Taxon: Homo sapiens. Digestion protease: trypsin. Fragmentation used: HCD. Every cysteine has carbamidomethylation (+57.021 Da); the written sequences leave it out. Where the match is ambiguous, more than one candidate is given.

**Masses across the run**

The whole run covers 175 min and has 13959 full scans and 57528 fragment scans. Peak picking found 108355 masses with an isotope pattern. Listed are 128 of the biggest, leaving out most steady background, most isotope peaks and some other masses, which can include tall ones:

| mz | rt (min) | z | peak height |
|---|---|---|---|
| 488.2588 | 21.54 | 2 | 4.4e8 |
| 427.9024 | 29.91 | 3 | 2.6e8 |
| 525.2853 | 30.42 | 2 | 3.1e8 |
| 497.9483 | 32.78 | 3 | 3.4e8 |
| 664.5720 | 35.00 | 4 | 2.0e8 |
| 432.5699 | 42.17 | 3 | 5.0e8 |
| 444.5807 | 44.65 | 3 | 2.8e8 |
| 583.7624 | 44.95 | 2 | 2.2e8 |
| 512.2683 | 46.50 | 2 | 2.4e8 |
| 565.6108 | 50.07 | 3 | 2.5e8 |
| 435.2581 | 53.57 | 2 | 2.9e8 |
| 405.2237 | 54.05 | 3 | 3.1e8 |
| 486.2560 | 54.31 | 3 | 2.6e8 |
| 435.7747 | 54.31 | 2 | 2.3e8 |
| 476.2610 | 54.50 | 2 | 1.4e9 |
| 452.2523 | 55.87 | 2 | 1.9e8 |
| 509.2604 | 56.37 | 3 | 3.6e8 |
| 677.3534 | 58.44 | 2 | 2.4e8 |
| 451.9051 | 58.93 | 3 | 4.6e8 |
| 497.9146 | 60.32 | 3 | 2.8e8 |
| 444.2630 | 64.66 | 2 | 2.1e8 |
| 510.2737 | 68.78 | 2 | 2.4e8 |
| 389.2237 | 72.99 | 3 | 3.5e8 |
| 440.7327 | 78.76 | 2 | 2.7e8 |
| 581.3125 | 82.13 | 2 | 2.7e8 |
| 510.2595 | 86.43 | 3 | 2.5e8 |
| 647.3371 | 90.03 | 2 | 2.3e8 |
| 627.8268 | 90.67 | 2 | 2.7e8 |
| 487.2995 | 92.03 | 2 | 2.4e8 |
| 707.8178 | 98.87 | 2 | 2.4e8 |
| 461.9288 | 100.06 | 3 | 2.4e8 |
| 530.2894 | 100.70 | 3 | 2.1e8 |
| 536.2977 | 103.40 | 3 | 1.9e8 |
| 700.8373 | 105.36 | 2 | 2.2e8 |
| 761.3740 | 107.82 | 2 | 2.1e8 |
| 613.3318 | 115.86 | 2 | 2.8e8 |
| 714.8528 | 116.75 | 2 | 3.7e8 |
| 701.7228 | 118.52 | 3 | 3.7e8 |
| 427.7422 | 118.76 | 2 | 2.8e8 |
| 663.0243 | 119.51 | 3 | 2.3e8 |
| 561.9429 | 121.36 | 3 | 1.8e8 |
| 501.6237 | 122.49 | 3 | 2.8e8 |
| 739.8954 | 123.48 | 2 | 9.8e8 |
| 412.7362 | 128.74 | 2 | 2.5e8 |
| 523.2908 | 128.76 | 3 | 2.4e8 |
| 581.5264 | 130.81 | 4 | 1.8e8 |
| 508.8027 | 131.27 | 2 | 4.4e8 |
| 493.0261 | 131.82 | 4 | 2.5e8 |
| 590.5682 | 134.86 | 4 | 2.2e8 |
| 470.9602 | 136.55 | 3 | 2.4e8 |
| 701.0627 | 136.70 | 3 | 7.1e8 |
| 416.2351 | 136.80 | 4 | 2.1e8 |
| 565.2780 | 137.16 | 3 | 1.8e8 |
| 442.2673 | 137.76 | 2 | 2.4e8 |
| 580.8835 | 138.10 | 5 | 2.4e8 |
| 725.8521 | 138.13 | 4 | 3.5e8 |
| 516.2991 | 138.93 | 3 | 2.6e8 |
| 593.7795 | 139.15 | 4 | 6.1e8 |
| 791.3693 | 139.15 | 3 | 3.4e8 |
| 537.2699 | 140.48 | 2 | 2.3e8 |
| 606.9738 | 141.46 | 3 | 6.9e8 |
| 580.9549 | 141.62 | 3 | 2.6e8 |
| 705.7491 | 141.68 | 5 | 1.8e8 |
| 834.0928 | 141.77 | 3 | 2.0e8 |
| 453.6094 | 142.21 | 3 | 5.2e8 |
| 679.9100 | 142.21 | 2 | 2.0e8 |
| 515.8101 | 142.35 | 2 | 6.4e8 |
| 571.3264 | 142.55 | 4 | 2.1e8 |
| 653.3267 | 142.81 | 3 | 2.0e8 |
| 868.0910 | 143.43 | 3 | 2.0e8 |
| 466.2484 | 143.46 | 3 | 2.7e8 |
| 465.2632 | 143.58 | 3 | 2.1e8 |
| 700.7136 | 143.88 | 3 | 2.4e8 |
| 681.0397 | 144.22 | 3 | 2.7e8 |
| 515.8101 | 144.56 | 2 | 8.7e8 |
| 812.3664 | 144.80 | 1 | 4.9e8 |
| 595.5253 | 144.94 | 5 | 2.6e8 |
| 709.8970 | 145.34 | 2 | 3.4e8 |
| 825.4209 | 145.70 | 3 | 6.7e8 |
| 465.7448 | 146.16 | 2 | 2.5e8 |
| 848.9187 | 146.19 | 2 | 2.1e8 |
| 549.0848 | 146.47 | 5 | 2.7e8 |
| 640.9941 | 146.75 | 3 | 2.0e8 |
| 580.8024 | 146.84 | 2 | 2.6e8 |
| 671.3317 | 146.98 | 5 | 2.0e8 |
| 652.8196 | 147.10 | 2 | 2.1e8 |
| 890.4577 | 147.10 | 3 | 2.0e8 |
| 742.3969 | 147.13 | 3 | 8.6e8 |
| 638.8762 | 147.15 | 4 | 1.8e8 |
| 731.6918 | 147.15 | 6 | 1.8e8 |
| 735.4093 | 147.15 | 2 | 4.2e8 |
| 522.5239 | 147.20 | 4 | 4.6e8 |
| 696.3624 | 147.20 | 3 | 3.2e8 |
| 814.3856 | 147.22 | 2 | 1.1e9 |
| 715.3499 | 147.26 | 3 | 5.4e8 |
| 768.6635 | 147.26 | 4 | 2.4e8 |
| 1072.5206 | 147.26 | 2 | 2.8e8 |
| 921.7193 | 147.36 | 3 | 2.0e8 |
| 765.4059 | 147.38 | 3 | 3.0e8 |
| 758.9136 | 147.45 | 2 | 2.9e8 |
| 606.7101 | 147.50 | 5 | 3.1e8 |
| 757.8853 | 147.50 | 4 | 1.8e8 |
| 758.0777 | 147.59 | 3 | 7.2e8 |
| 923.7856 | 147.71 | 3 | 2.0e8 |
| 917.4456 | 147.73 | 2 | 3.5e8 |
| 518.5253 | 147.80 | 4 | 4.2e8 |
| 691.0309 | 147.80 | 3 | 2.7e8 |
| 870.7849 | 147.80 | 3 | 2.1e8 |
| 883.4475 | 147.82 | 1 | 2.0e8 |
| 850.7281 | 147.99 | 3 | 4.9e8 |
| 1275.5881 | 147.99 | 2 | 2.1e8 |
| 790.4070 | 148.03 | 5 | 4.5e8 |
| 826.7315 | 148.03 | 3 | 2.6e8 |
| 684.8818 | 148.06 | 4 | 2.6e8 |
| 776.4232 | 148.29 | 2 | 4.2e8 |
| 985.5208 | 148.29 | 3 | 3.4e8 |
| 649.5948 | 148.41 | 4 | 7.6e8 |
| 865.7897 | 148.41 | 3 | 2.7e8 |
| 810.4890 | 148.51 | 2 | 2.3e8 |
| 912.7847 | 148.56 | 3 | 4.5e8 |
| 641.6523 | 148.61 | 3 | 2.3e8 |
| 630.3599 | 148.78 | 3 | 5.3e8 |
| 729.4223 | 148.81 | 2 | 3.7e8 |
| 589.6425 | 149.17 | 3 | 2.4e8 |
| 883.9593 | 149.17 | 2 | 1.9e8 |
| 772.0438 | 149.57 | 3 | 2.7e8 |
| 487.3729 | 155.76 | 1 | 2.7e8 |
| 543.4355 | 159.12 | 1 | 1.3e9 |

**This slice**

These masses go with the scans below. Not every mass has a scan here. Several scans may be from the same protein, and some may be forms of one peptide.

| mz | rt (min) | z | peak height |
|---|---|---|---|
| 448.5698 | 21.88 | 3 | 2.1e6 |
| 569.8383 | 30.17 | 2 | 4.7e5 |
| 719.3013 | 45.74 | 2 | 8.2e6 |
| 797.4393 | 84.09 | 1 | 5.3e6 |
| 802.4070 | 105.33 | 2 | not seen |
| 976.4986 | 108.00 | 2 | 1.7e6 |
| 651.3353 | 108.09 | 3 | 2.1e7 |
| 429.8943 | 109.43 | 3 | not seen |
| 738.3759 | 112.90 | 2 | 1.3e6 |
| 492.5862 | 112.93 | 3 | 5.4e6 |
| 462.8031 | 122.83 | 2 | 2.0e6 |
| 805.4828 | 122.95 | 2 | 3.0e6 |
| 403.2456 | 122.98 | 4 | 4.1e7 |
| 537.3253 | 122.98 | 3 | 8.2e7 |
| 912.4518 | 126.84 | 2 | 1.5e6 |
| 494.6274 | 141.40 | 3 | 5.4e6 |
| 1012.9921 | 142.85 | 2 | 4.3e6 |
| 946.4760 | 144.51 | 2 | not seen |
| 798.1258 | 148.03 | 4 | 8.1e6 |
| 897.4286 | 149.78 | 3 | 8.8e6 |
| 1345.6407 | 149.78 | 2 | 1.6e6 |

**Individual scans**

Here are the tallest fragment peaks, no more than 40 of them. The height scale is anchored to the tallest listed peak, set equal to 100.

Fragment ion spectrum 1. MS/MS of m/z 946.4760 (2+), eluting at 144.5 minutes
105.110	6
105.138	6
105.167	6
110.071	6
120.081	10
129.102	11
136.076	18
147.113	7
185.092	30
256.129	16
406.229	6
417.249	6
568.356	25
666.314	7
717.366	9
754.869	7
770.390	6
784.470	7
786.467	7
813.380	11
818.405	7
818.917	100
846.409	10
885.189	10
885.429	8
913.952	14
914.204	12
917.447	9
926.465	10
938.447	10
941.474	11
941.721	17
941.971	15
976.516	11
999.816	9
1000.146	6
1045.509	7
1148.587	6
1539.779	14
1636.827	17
Peak labels:
147.113,y1 +K
568.356,y5
786.467,y7 +AF
1539.779,y13
770.390,y13++
1636.827,y14 +P
818.917,y14++
185.092,b2 +(+42.01)-AA
256.129,b3 +A
129.102,y1-H2O
120.081,imm(F)
136.076,imm(Y)
Peptide: (+42.01)-AAAPPSYCFVAFPPRAK
How sure: probable

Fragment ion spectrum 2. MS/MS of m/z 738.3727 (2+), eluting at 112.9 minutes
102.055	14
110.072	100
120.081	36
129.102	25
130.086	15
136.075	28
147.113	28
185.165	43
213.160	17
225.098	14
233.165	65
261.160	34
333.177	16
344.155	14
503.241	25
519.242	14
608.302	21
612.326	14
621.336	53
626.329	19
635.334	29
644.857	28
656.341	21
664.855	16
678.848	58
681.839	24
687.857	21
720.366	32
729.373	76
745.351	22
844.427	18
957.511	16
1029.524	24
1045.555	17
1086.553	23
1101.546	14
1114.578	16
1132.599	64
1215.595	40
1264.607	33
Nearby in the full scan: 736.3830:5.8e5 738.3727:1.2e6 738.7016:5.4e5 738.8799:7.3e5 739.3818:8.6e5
Peak labels:
344.155,y3 +HST
745.351,y7
844.427,y8 +V
957.511,y9 +L
1086.553,y10 +E
1215.595,y11 +E
608.302,y11++
681.839,y12++ +F
261.160,b2 +LF
519.242,b4 +EE
1132.599,b10
635.334,b11++ +H
678.848,b12++ +S
102.055,y1-H2O
1114.578,b10-H2O
626.329,b11-H2O++
233.165,a2
729.373,prec-H2O++
185.165,int. LV-CO
213.160,int. LV
225.098,int. SH
110.072,imm(H)
120.081,imm(F)
Peptide: LFEELVRASSHST
How sure: probable

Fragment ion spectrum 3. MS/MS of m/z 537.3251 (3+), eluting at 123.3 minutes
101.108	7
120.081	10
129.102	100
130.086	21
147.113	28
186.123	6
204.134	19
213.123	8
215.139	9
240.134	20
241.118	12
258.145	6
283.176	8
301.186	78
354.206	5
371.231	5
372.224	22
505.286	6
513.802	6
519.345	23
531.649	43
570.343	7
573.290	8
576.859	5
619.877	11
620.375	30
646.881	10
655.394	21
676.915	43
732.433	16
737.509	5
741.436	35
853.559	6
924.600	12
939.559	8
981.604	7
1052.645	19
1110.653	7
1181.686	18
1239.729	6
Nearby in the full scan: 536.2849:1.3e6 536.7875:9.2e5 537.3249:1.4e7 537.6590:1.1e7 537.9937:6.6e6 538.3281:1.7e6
Peak labels:
147.113,y1 +K
204.134,y2 +G
301.186,y3 +P
372.224,y4 +A
853.559,y8
924.600,y9 +A
519.345,y10++ +I
576.859,y11++ +D
620.375,y12++ +S
676.915,y13++ +L
741.436,y14++ +E
258.145,b2 +KE
371.231,b3 +L
573.290,b5 +SD
513.802,b9++
570.343,b10++ +I
619.877,b11++ +V
655.394,b12++ +A
732.433,b14++ +PG
129.102,y1-H2O
130.086,y1-NH3
186.123,y2-H2O
283.176,y3-H2O
240.134,b2-H2O
241.118,b2-NH3
354.206,b3-NH3
505.286,b9-NH3++
646.881,b12-NH3++
101.108,a1
531.649,prec-NH3+++
Peptide: KELSDIALRIVAPGK
How sure: secure

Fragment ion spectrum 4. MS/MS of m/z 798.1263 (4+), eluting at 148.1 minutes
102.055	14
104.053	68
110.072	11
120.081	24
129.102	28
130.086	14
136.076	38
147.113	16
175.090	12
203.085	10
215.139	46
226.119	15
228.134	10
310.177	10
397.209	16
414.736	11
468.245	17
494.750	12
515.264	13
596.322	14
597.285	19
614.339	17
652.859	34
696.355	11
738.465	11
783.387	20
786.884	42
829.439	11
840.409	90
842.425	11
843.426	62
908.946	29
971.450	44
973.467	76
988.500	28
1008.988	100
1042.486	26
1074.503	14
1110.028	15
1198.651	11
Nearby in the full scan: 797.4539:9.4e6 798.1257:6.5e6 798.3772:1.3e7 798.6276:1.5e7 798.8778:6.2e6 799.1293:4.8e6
Peak labels:
147.113,y1 +K
310.177,y2 +Y
397.209,y3 +S
468.245,y4 +A
597.285,y5 +E
696.355,y6 +V
783.387,y7 +S
840.409,y8 +G
971.450,y9 +M
1042.486,y10 +A
786.884,b14++
843.426,b15++ +L
908.946,b16++ +M
973.467,b17++ +E
1008.988,b18++ +A
1074.503,b19++ +M
1110.028,b20++ +A
129.102,y1-H2O
130.086,y1-NH3
175.090,int. AM-CO
203.085,int. AM
102.055,imm(E)
104.053,imm(M)
110.072,imm(H)
120.081,imm(F)
136.076,imm(Y)
Peptide: LFEELVRASSHSTDLMEAMAMGSVEASYK
How sure: secure

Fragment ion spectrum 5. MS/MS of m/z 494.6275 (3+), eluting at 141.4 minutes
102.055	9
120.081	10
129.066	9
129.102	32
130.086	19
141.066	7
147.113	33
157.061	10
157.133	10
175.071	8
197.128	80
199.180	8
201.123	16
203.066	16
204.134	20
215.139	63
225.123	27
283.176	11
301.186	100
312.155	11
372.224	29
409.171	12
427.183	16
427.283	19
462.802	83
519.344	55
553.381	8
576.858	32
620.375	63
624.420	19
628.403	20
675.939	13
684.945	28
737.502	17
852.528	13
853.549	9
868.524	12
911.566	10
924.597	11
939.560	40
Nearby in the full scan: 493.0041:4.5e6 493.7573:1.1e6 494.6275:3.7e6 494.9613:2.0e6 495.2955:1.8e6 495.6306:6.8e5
Against scan 3, the neutral mass is about 128.09 Da lighter. The peaks in common include scan 3's y1, y2, y3, y4, y9, y10++, y11++ and y12++.
Peak labels:
147.113,y1 +K
204.134,y2 +G
301.186,y3 +P
372.224,y4 +A
427.283,y8++
924.597,y9 +A
462.802,y9++
519.344,y10++ +I
576.858,y11++ +D
620.375,y12++ +S
129.102,y1-H2O
130.086,y1-NH3
283.176,y3-H2O
225.123,b2-H2O
312.155,b3-H2O
427.183,b4-H2O
102.055,a1
215.139,a2
175.071,int. SD-CO
201.123,int. LS
203.066,int. SD
Peptide: ELSDIALRIVAPGK
How sure: secure

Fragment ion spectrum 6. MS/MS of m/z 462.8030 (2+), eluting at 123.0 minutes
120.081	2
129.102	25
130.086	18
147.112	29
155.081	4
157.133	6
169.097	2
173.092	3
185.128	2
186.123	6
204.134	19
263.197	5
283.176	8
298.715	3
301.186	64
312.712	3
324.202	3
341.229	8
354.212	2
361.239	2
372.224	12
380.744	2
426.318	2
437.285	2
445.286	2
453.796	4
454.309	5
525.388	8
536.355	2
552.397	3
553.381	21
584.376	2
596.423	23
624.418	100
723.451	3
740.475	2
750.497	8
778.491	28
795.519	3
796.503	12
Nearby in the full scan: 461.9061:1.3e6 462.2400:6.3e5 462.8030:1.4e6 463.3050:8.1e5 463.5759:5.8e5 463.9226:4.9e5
Relative to scan 5, this peptide measures about 557.27 Da lighter. Shared peaks include that scan's y1, y2, y3 and y4.
Peak labels:
147.112,y1 +K
204.134,y2 +G
301.186,y3 +P
372.224,y4 +A
584.376,y6 +IV
740.475,y7 +R
185.128,b2 +AL
341.229,b3 +R
454.309,b4 +I
553.381,b5 +V
624.418,b6 +A
312.712,b6++
361.239,b7++ +P
778.491,b8 +G
129.102,y1-H2O
130.086,y1-NH3
186.123,y2-H2O
283.176,y3-H2O
354.212,y4-H2O
723.451,y7-NH3
324.202,b3-NH3
437.285,b4-NH3
536.355,b5-NH3
380.744,b8-H2O++
157.133,a2
426.318,a4
525.388,a5
596.423,a6
750.497,a8
453.796,prec-H2O++
155.081,int. PG
169.097,int. AP
Peptide: ALRIVAPGK
How sure: secure

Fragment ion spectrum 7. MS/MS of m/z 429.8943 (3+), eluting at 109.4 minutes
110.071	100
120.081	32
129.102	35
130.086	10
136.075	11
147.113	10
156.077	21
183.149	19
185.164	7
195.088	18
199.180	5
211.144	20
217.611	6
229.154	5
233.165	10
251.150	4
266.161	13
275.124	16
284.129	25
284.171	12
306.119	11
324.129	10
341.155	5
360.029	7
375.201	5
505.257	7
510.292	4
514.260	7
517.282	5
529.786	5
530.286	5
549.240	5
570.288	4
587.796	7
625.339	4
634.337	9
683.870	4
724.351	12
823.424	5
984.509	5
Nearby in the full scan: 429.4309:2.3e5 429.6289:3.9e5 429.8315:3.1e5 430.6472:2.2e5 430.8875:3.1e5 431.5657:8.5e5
Peak labels:
156.077,y1 +H
514.260,y9++
587.796,y10++ +F
505.257,y9-H2O++
233.165,a2
110.071,imm(H)
120.081,imm(F)
Peptide: LFEELVRASSH
How sure: favoured
Could also be: HDLVVYKGDNK [outside chance]

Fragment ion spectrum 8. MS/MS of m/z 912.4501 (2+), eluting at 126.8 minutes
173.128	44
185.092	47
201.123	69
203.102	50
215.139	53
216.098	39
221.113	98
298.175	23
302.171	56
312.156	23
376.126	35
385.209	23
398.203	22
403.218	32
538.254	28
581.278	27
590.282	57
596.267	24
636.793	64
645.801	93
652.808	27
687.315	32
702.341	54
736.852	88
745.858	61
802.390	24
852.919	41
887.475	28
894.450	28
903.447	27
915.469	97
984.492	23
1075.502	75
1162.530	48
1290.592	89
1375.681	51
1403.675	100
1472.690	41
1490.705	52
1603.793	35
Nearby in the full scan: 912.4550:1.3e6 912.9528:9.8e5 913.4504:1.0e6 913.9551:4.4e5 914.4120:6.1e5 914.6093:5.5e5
Peak labels:
221.113,y2 +TT
201.123,b2 +VT
802.390,b7
915.469,b8 +I
1075.502,b9 +C
538.254,b9++
1162.530,b10 +S
1290.592,b11 +Q
645.801,b11++
1403.675,b12 +L
702.341,b12++
1490.705,b13 +S
745.858,b13++
1603.793,b14 +L
852.919,b15++ +T
203.102,y2-H2O
403.218,y4-H2O
312.156,b3-H2O
636.793,b11-H2O++
1472.690,b13-H2O
736.852,b13-H2O++
173.128,a2
302.171,a3
887.475,a8
1375.681,a12
903.447,prec-H2O++
215.139,int. LT
216.098,int. SQ
376.126,int. CSQ
Peptide: VTEGVRCICSQLSLTT
How sure: secure

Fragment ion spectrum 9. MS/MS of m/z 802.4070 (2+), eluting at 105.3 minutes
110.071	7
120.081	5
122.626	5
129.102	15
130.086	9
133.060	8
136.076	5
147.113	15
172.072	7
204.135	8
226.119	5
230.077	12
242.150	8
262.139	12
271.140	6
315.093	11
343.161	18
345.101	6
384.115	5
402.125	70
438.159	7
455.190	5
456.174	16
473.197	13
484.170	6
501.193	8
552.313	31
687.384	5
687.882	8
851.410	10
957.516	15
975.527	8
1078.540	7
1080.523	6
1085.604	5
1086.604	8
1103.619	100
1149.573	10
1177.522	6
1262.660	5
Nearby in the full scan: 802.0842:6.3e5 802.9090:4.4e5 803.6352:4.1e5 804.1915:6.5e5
Peak labels:
147.113,y1 +K
262.139,y2 +D
1103.619,y9
552.313,y9++
687.384,y12++ +NGV
345.101,b3 +DDN
402.125,b4 +G
501.193,b5 +V
129.102,y1-H2O
130.086,y1-NH3
1085.604,y9-H2O
384.115,b4-H2O
484.170,b5-NH3
473.197,a5
172.072,int. NG
230.077,int. DN
242.150,int. IQ
271.140,int. NGV
120.081,imm(F)
687.882,y12++ iso1
Peptide: DDNGVPFVRTIQDK
How sure: probable

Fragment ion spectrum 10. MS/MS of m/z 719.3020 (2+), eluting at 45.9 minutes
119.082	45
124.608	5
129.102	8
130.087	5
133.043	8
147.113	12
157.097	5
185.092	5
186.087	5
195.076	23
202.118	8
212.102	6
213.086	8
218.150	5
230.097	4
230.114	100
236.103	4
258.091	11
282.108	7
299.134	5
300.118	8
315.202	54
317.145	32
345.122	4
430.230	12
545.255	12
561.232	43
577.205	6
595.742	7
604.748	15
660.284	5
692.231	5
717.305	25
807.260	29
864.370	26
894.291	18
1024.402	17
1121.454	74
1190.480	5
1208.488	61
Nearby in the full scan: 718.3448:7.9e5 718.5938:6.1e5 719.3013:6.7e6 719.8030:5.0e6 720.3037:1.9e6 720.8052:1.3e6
Peak labels:
147.113,y1 +K
218.150,y2 +A
315.202,y3 +P
430.230,y4 +D
545.255,y5 +D
660.284,y6 +D
717.305,y7 +G
864.370,y8 +F
1024.402,y9 +C
1121.454,y10 +P
561.232,y10++
1208.488,y11 +S
604.748,y11++
230.114,b2 +TQ
317.145,b3 +S
129.102,y1-H2O
130.087,y1-NH3
1190.480,y11-H2O
595.742,y11-H2O++
212.102,b2-H2O
213.086,b2-NH3
299.134,b3-H2O
300.118,b3-NH3
202.118,a2
157.097,int. SP-CO
185.092,int. SP
230.097,int. PC-CO
258.091,int. PC
345.122,int. SPC
577.205,int. PCFGD
692.231,int. PCFGDD
133.043,imm(C(cam))
Peptide: TQSPCFGDDDPAK
How sure: secure

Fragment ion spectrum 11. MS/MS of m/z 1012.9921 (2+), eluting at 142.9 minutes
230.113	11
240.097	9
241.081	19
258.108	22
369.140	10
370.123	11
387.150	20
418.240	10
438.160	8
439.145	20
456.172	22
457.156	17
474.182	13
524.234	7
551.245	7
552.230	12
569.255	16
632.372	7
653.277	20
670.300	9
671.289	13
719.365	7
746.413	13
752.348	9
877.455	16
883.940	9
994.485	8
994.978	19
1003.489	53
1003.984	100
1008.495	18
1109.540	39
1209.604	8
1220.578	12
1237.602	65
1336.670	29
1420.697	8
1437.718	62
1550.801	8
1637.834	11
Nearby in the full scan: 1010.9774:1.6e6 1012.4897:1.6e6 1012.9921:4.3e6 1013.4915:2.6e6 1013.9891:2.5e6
Peak labels:
418.240,y3 +RDK
632.372,y5 +TL
746.413,y6 +N
877.455,y7 +M
1008.495,y8 +M
1109.540,y9 +T
1237.602,y10 +Q
1336.670,y11 +V
1437.718,y12 +T
719.365,y12++
1550.801,y13 +I
1637.834,y14 +S
883.940,y15++ +E
258.108,b2 +QE
387.150,b3 +E
474.182,b4 +S
1220.578,y10-NH3
1420.697,y12-NH3
240.097,b2-H2O
241.081,b2-NH3
369.140,b3-H2O
370.123,b3-NH3
456.172,b4-H2O
457.156,b4-NH3
569.255,b5-H2O
670.300,b6-H2O
671.289,b6-NH3
230.113,a2
1003.489,prec-H2O++
1003.984,prec-NH3++
Peptide: QEESITVQTMMNTLRDK as its M+1 isotope
How sure: secure

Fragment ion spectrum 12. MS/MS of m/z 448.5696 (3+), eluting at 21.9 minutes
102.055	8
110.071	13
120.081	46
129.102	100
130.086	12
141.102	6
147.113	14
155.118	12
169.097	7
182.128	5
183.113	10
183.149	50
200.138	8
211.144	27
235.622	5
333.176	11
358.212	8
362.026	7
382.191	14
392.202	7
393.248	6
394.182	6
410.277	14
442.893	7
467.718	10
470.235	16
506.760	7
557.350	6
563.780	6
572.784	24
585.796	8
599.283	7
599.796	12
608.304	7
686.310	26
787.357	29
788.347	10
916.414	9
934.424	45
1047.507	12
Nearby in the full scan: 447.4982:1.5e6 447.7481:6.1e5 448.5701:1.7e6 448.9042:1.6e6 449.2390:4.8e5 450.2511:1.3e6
Peak labels:
147.113,y1 +K
333.176,y3 +GE
470.235,y4 +H
235.622,y4++
599.283,y5 +E
686.310,y6 +S
787.357,y7 +T
394.182,y7++
934.424,y8 +F
467.718,y8++
1047.507,y9 +I
572.784,y10++ +P
382.191,y10+++
608.304,y11++ +A
200.138,b2 +KA
410.277,b4 +PI
557.350,b5 +F
129.102,y1-H2O
130.086,y1-NH3
916.414,y8-H2O
563.780,y10-H2O++
599.796,y11-NH3++
182.128,b2-H2O
183.113,b2-NH3
393.248,b4-NH3
442.893,prec-NH3+++
141.102,int. AP-CO
169.097,int. AP
183.149,int. PI-CO
211.144,int. PI
358.212,int. PIF
102.055,imm(E)
110.071,imm(H)
120.081,imm(F)
Peptide: KAPIFTSEHGEK
How sure: secure

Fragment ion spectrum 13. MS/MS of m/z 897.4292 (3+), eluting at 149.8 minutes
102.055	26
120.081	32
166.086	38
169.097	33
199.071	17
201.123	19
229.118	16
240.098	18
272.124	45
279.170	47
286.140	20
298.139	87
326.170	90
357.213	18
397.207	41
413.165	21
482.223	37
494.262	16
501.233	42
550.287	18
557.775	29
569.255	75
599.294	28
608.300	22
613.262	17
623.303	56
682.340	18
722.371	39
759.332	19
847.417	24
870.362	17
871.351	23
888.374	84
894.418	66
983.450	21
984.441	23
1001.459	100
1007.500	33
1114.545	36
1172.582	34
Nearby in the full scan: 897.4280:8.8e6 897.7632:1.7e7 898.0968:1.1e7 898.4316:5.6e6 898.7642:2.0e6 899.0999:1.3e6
Peak labels:
166.086,y1 +F
279.170,y2 +L
550.287,y5 +VGD
847.417,y8 +PAE
1172.582,y11 +PLD
759.332,b7
888.374,b8 +E
1001.459,b9 +I
1114.545,b10 +L
482.223,b5-NH3
613.262,b6-NH3
870.362,b8-H2O
871.351,b8-NH3
983.450,b9-H2O
984.441,b9-NH3
272.124,int. VGD
286.140,int. EVG
298.139,int. PAE
326.170,int. PLD
397.207,int. LDPA
413.165,int. DPAE
494.262,int. PLDPA
569.255,int. PAEVGD
623.303,int. PLDPAE
102.055,imm(E)
120.081,imm(F)
Peptide: QGLEAMEEILTSSEPLDPAEVGDLF
How sure: probable

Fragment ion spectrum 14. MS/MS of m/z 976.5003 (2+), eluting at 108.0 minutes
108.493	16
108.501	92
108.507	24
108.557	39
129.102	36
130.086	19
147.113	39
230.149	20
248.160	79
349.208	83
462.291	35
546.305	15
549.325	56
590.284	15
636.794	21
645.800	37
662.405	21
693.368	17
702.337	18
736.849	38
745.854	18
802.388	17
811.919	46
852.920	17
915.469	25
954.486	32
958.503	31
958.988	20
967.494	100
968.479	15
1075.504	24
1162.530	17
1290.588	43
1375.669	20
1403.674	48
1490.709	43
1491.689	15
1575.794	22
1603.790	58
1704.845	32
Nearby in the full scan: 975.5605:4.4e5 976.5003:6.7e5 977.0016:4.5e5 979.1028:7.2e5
Compared with scan 8, this peptide measures about 128.10 Da heavier. Shared peaks include scan 8's b11, b11++, b12, b12++, b13, b13++, b14 and b15++. Shifted by that mass: that scan's y2 to 349.208 (y3 here).
Peak labels:
147.113,y1 +K
248.160,y2 +T
349.208,y3 +T
462.291,y4 +L
549.325,y5 +S
662.405,y6 +L
811.919,y14++
802.388,b7
915.469,b8 +I
1075.504,b9 +C
1162.530,b10 +S
1290.588,b11 +Q
645.800,b11++
1403.674,b12 +L
702.337,b12++
1490.709,b13 +S
745.854,b13++
1603.790,b14 +L
1704.845,b15 +T
852.920,b15++
129.102,y1-H2O
130.086,y1-NH3
230.149,y2-H2O
636.794,b11-H2O++
736.849,b13-H2O++
1575.794,a14
967.494,prec-H2O++
Peptide: VTEGVRCICSQLSLTTK
How sure: secure

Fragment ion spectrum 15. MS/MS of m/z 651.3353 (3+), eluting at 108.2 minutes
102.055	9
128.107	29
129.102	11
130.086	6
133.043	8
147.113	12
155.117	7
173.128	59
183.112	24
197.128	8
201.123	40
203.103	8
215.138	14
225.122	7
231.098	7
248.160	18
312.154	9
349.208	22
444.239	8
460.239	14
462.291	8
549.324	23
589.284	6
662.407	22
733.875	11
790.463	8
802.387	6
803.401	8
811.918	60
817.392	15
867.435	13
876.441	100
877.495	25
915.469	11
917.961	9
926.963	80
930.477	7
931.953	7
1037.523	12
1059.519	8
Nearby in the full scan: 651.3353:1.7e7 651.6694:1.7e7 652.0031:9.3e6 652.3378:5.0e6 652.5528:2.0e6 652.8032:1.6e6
The same neutral mass as scan 14, in a different charge state and at about the same time. Shared peaks include that scan's b8, y1, y2, y3, y4, y5, y6 and y14++.
Peak labels:
147.113,y1 +K
248.160,y2 +T
349.208,y3 +T
462.291,y4 +L
549.324,y5 +S
662.407,y6 +L
790.463,y7 +Q
877.495,y8 +S
1037.523,y9 +C
733.875,y12++ +RCI
811.918,y14++ +GV
876.441,y15++ +E
926.963,y16++ +T
201.123,b2 +VT
802.387,b7
915.469,b8 +I
129.102,y1-H2O
130.086,y1-NH3
803.401,y14-NH3++
867.435,y15-H2O++
917.961,y16-H2O++
183.112,b2-H2O
312.154,b3-H2O
173.128,a2
197.128,int. LT-H2O
203.103,int. TT
215.138,int. LT
231.098,int. TE
102.055,imm(E)
133.043,imm(C(cam))
Peptide: VTEGVRCICSQLSLTTK
How sure: secure

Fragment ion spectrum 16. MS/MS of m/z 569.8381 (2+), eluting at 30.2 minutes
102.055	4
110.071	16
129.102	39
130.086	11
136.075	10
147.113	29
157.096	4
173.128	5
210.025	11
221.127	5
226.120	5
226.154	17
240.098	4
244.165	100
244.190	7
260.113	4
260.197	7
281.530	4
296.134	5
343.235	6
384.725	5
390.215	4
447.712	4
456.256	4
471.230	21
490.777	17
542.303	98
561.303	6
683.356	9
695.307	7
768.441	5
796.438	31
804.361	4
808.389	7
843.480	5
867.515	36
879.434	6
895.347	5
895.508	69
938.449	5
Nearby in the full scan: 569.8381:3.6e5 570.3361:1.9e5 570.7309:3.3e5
Peak labels:
147.113,y1 +K
244.165,y2 +P
343.235,y3 +V
683.356,b7
796.438,b8 +L
895.508,b9 +V
129.102,y1-H2O
130.086,y1-NH3
226.154,y2-H2O
390.215,b8-NH3++
768.441,a8
867.515,a9
157.096,int. VG
Peptide: NARGQVGLVPK
How sure: probable

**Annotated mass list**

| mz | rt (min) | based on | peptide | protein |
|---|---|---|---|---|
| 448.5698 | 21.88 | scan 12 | KAPIFTSEHGEK | NCK2 |
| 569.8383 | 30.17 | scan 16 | NARGQVGLVPK | NCK2 |
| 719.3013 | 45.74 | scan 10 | TQSPCFGDDDPAK | SCRN1 |
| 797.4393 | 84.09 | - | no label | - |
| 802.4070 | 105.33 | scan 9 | DDNGVPFVRTIQDK | ALDOC |
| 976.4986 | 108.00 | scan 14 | VTEGVRCICSQLSLTTK | SCRN1 |
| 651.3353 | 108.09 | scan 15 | VTEGVRCICSQLSLTTK | SCRN1 |
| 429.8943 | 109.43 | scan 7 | LFEELVRASSH (uncertain) | PKM, if the peptide is right |
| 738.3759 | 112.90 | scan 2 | LFEELVRASSHST | PKM |
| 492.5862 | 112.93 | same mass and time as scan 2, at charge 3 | LFEELVRASSHST | PKM |
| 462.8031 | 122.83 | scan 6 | ALRIVAPGK | ALDOC |
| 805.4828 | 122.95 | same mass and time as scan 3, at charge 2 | KELSDIALRIVAPGK | ALDOC |
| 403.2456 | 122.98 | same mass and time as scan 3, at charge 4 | KELSDIALRIVAPGK | ALDOC |
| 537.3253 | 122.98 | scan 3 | KELSDIALRIVAPGK | ALDOC |
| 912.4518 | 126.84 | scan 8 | VTEGVRCICSQLSLTT | SCRN1 |
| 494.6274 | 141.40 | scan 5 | ELSDIALRIVAPGK | ALDOC |
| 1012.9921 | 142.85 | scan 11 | QEESITVQTMMNTLRDK as its M+1 isotope | SCRN1 |
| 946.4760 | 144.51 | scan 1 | (+42.01)-AAAPPSYCFVAFPPRAK | SCRN1 |
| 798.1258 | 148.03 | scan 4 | LFEELVRASSHSTDLMEAMAMGSVEASYK | PKM |
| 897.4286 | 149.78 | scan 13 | QGLEAMEEILTSSEPLDPAEVGDLF | SCRN1 |
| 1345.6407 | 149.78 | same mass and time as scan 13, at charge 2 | QGLEAMEEILTSSEPLDPAEVGDLF | SCRN1 |

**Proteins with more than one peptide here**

- Scans 1, 8, 10, 11, 13, 14 and 15: 6 peptides of Secernin-1 (SCRN1, Q12765). These scans cover residues 2-18, 180-196, 245-261, 320-332 and 378-402 of its 414 residues.
- Scans 2 and 4: 2 peptides of Isoform M1 of Pyruvate kinase PKM (PKM, P14618-2). These scans cover residues 394-422 of its 531 residues. Scan 7 may belong here too.
- Scans 3, 5, 6 and 9: 4 peptides of Fructose-bisphosphate aldolase C (ALDOC, P09972). These scans cover residues 14-28 and 88-101 of its 364 residues.
- Scans 12 and 16: 2 peptides of Cytoplasmic protein NCK2 (NCK2, O43639). These scans cover residues 239-249 and 361-372 of its 380 residues.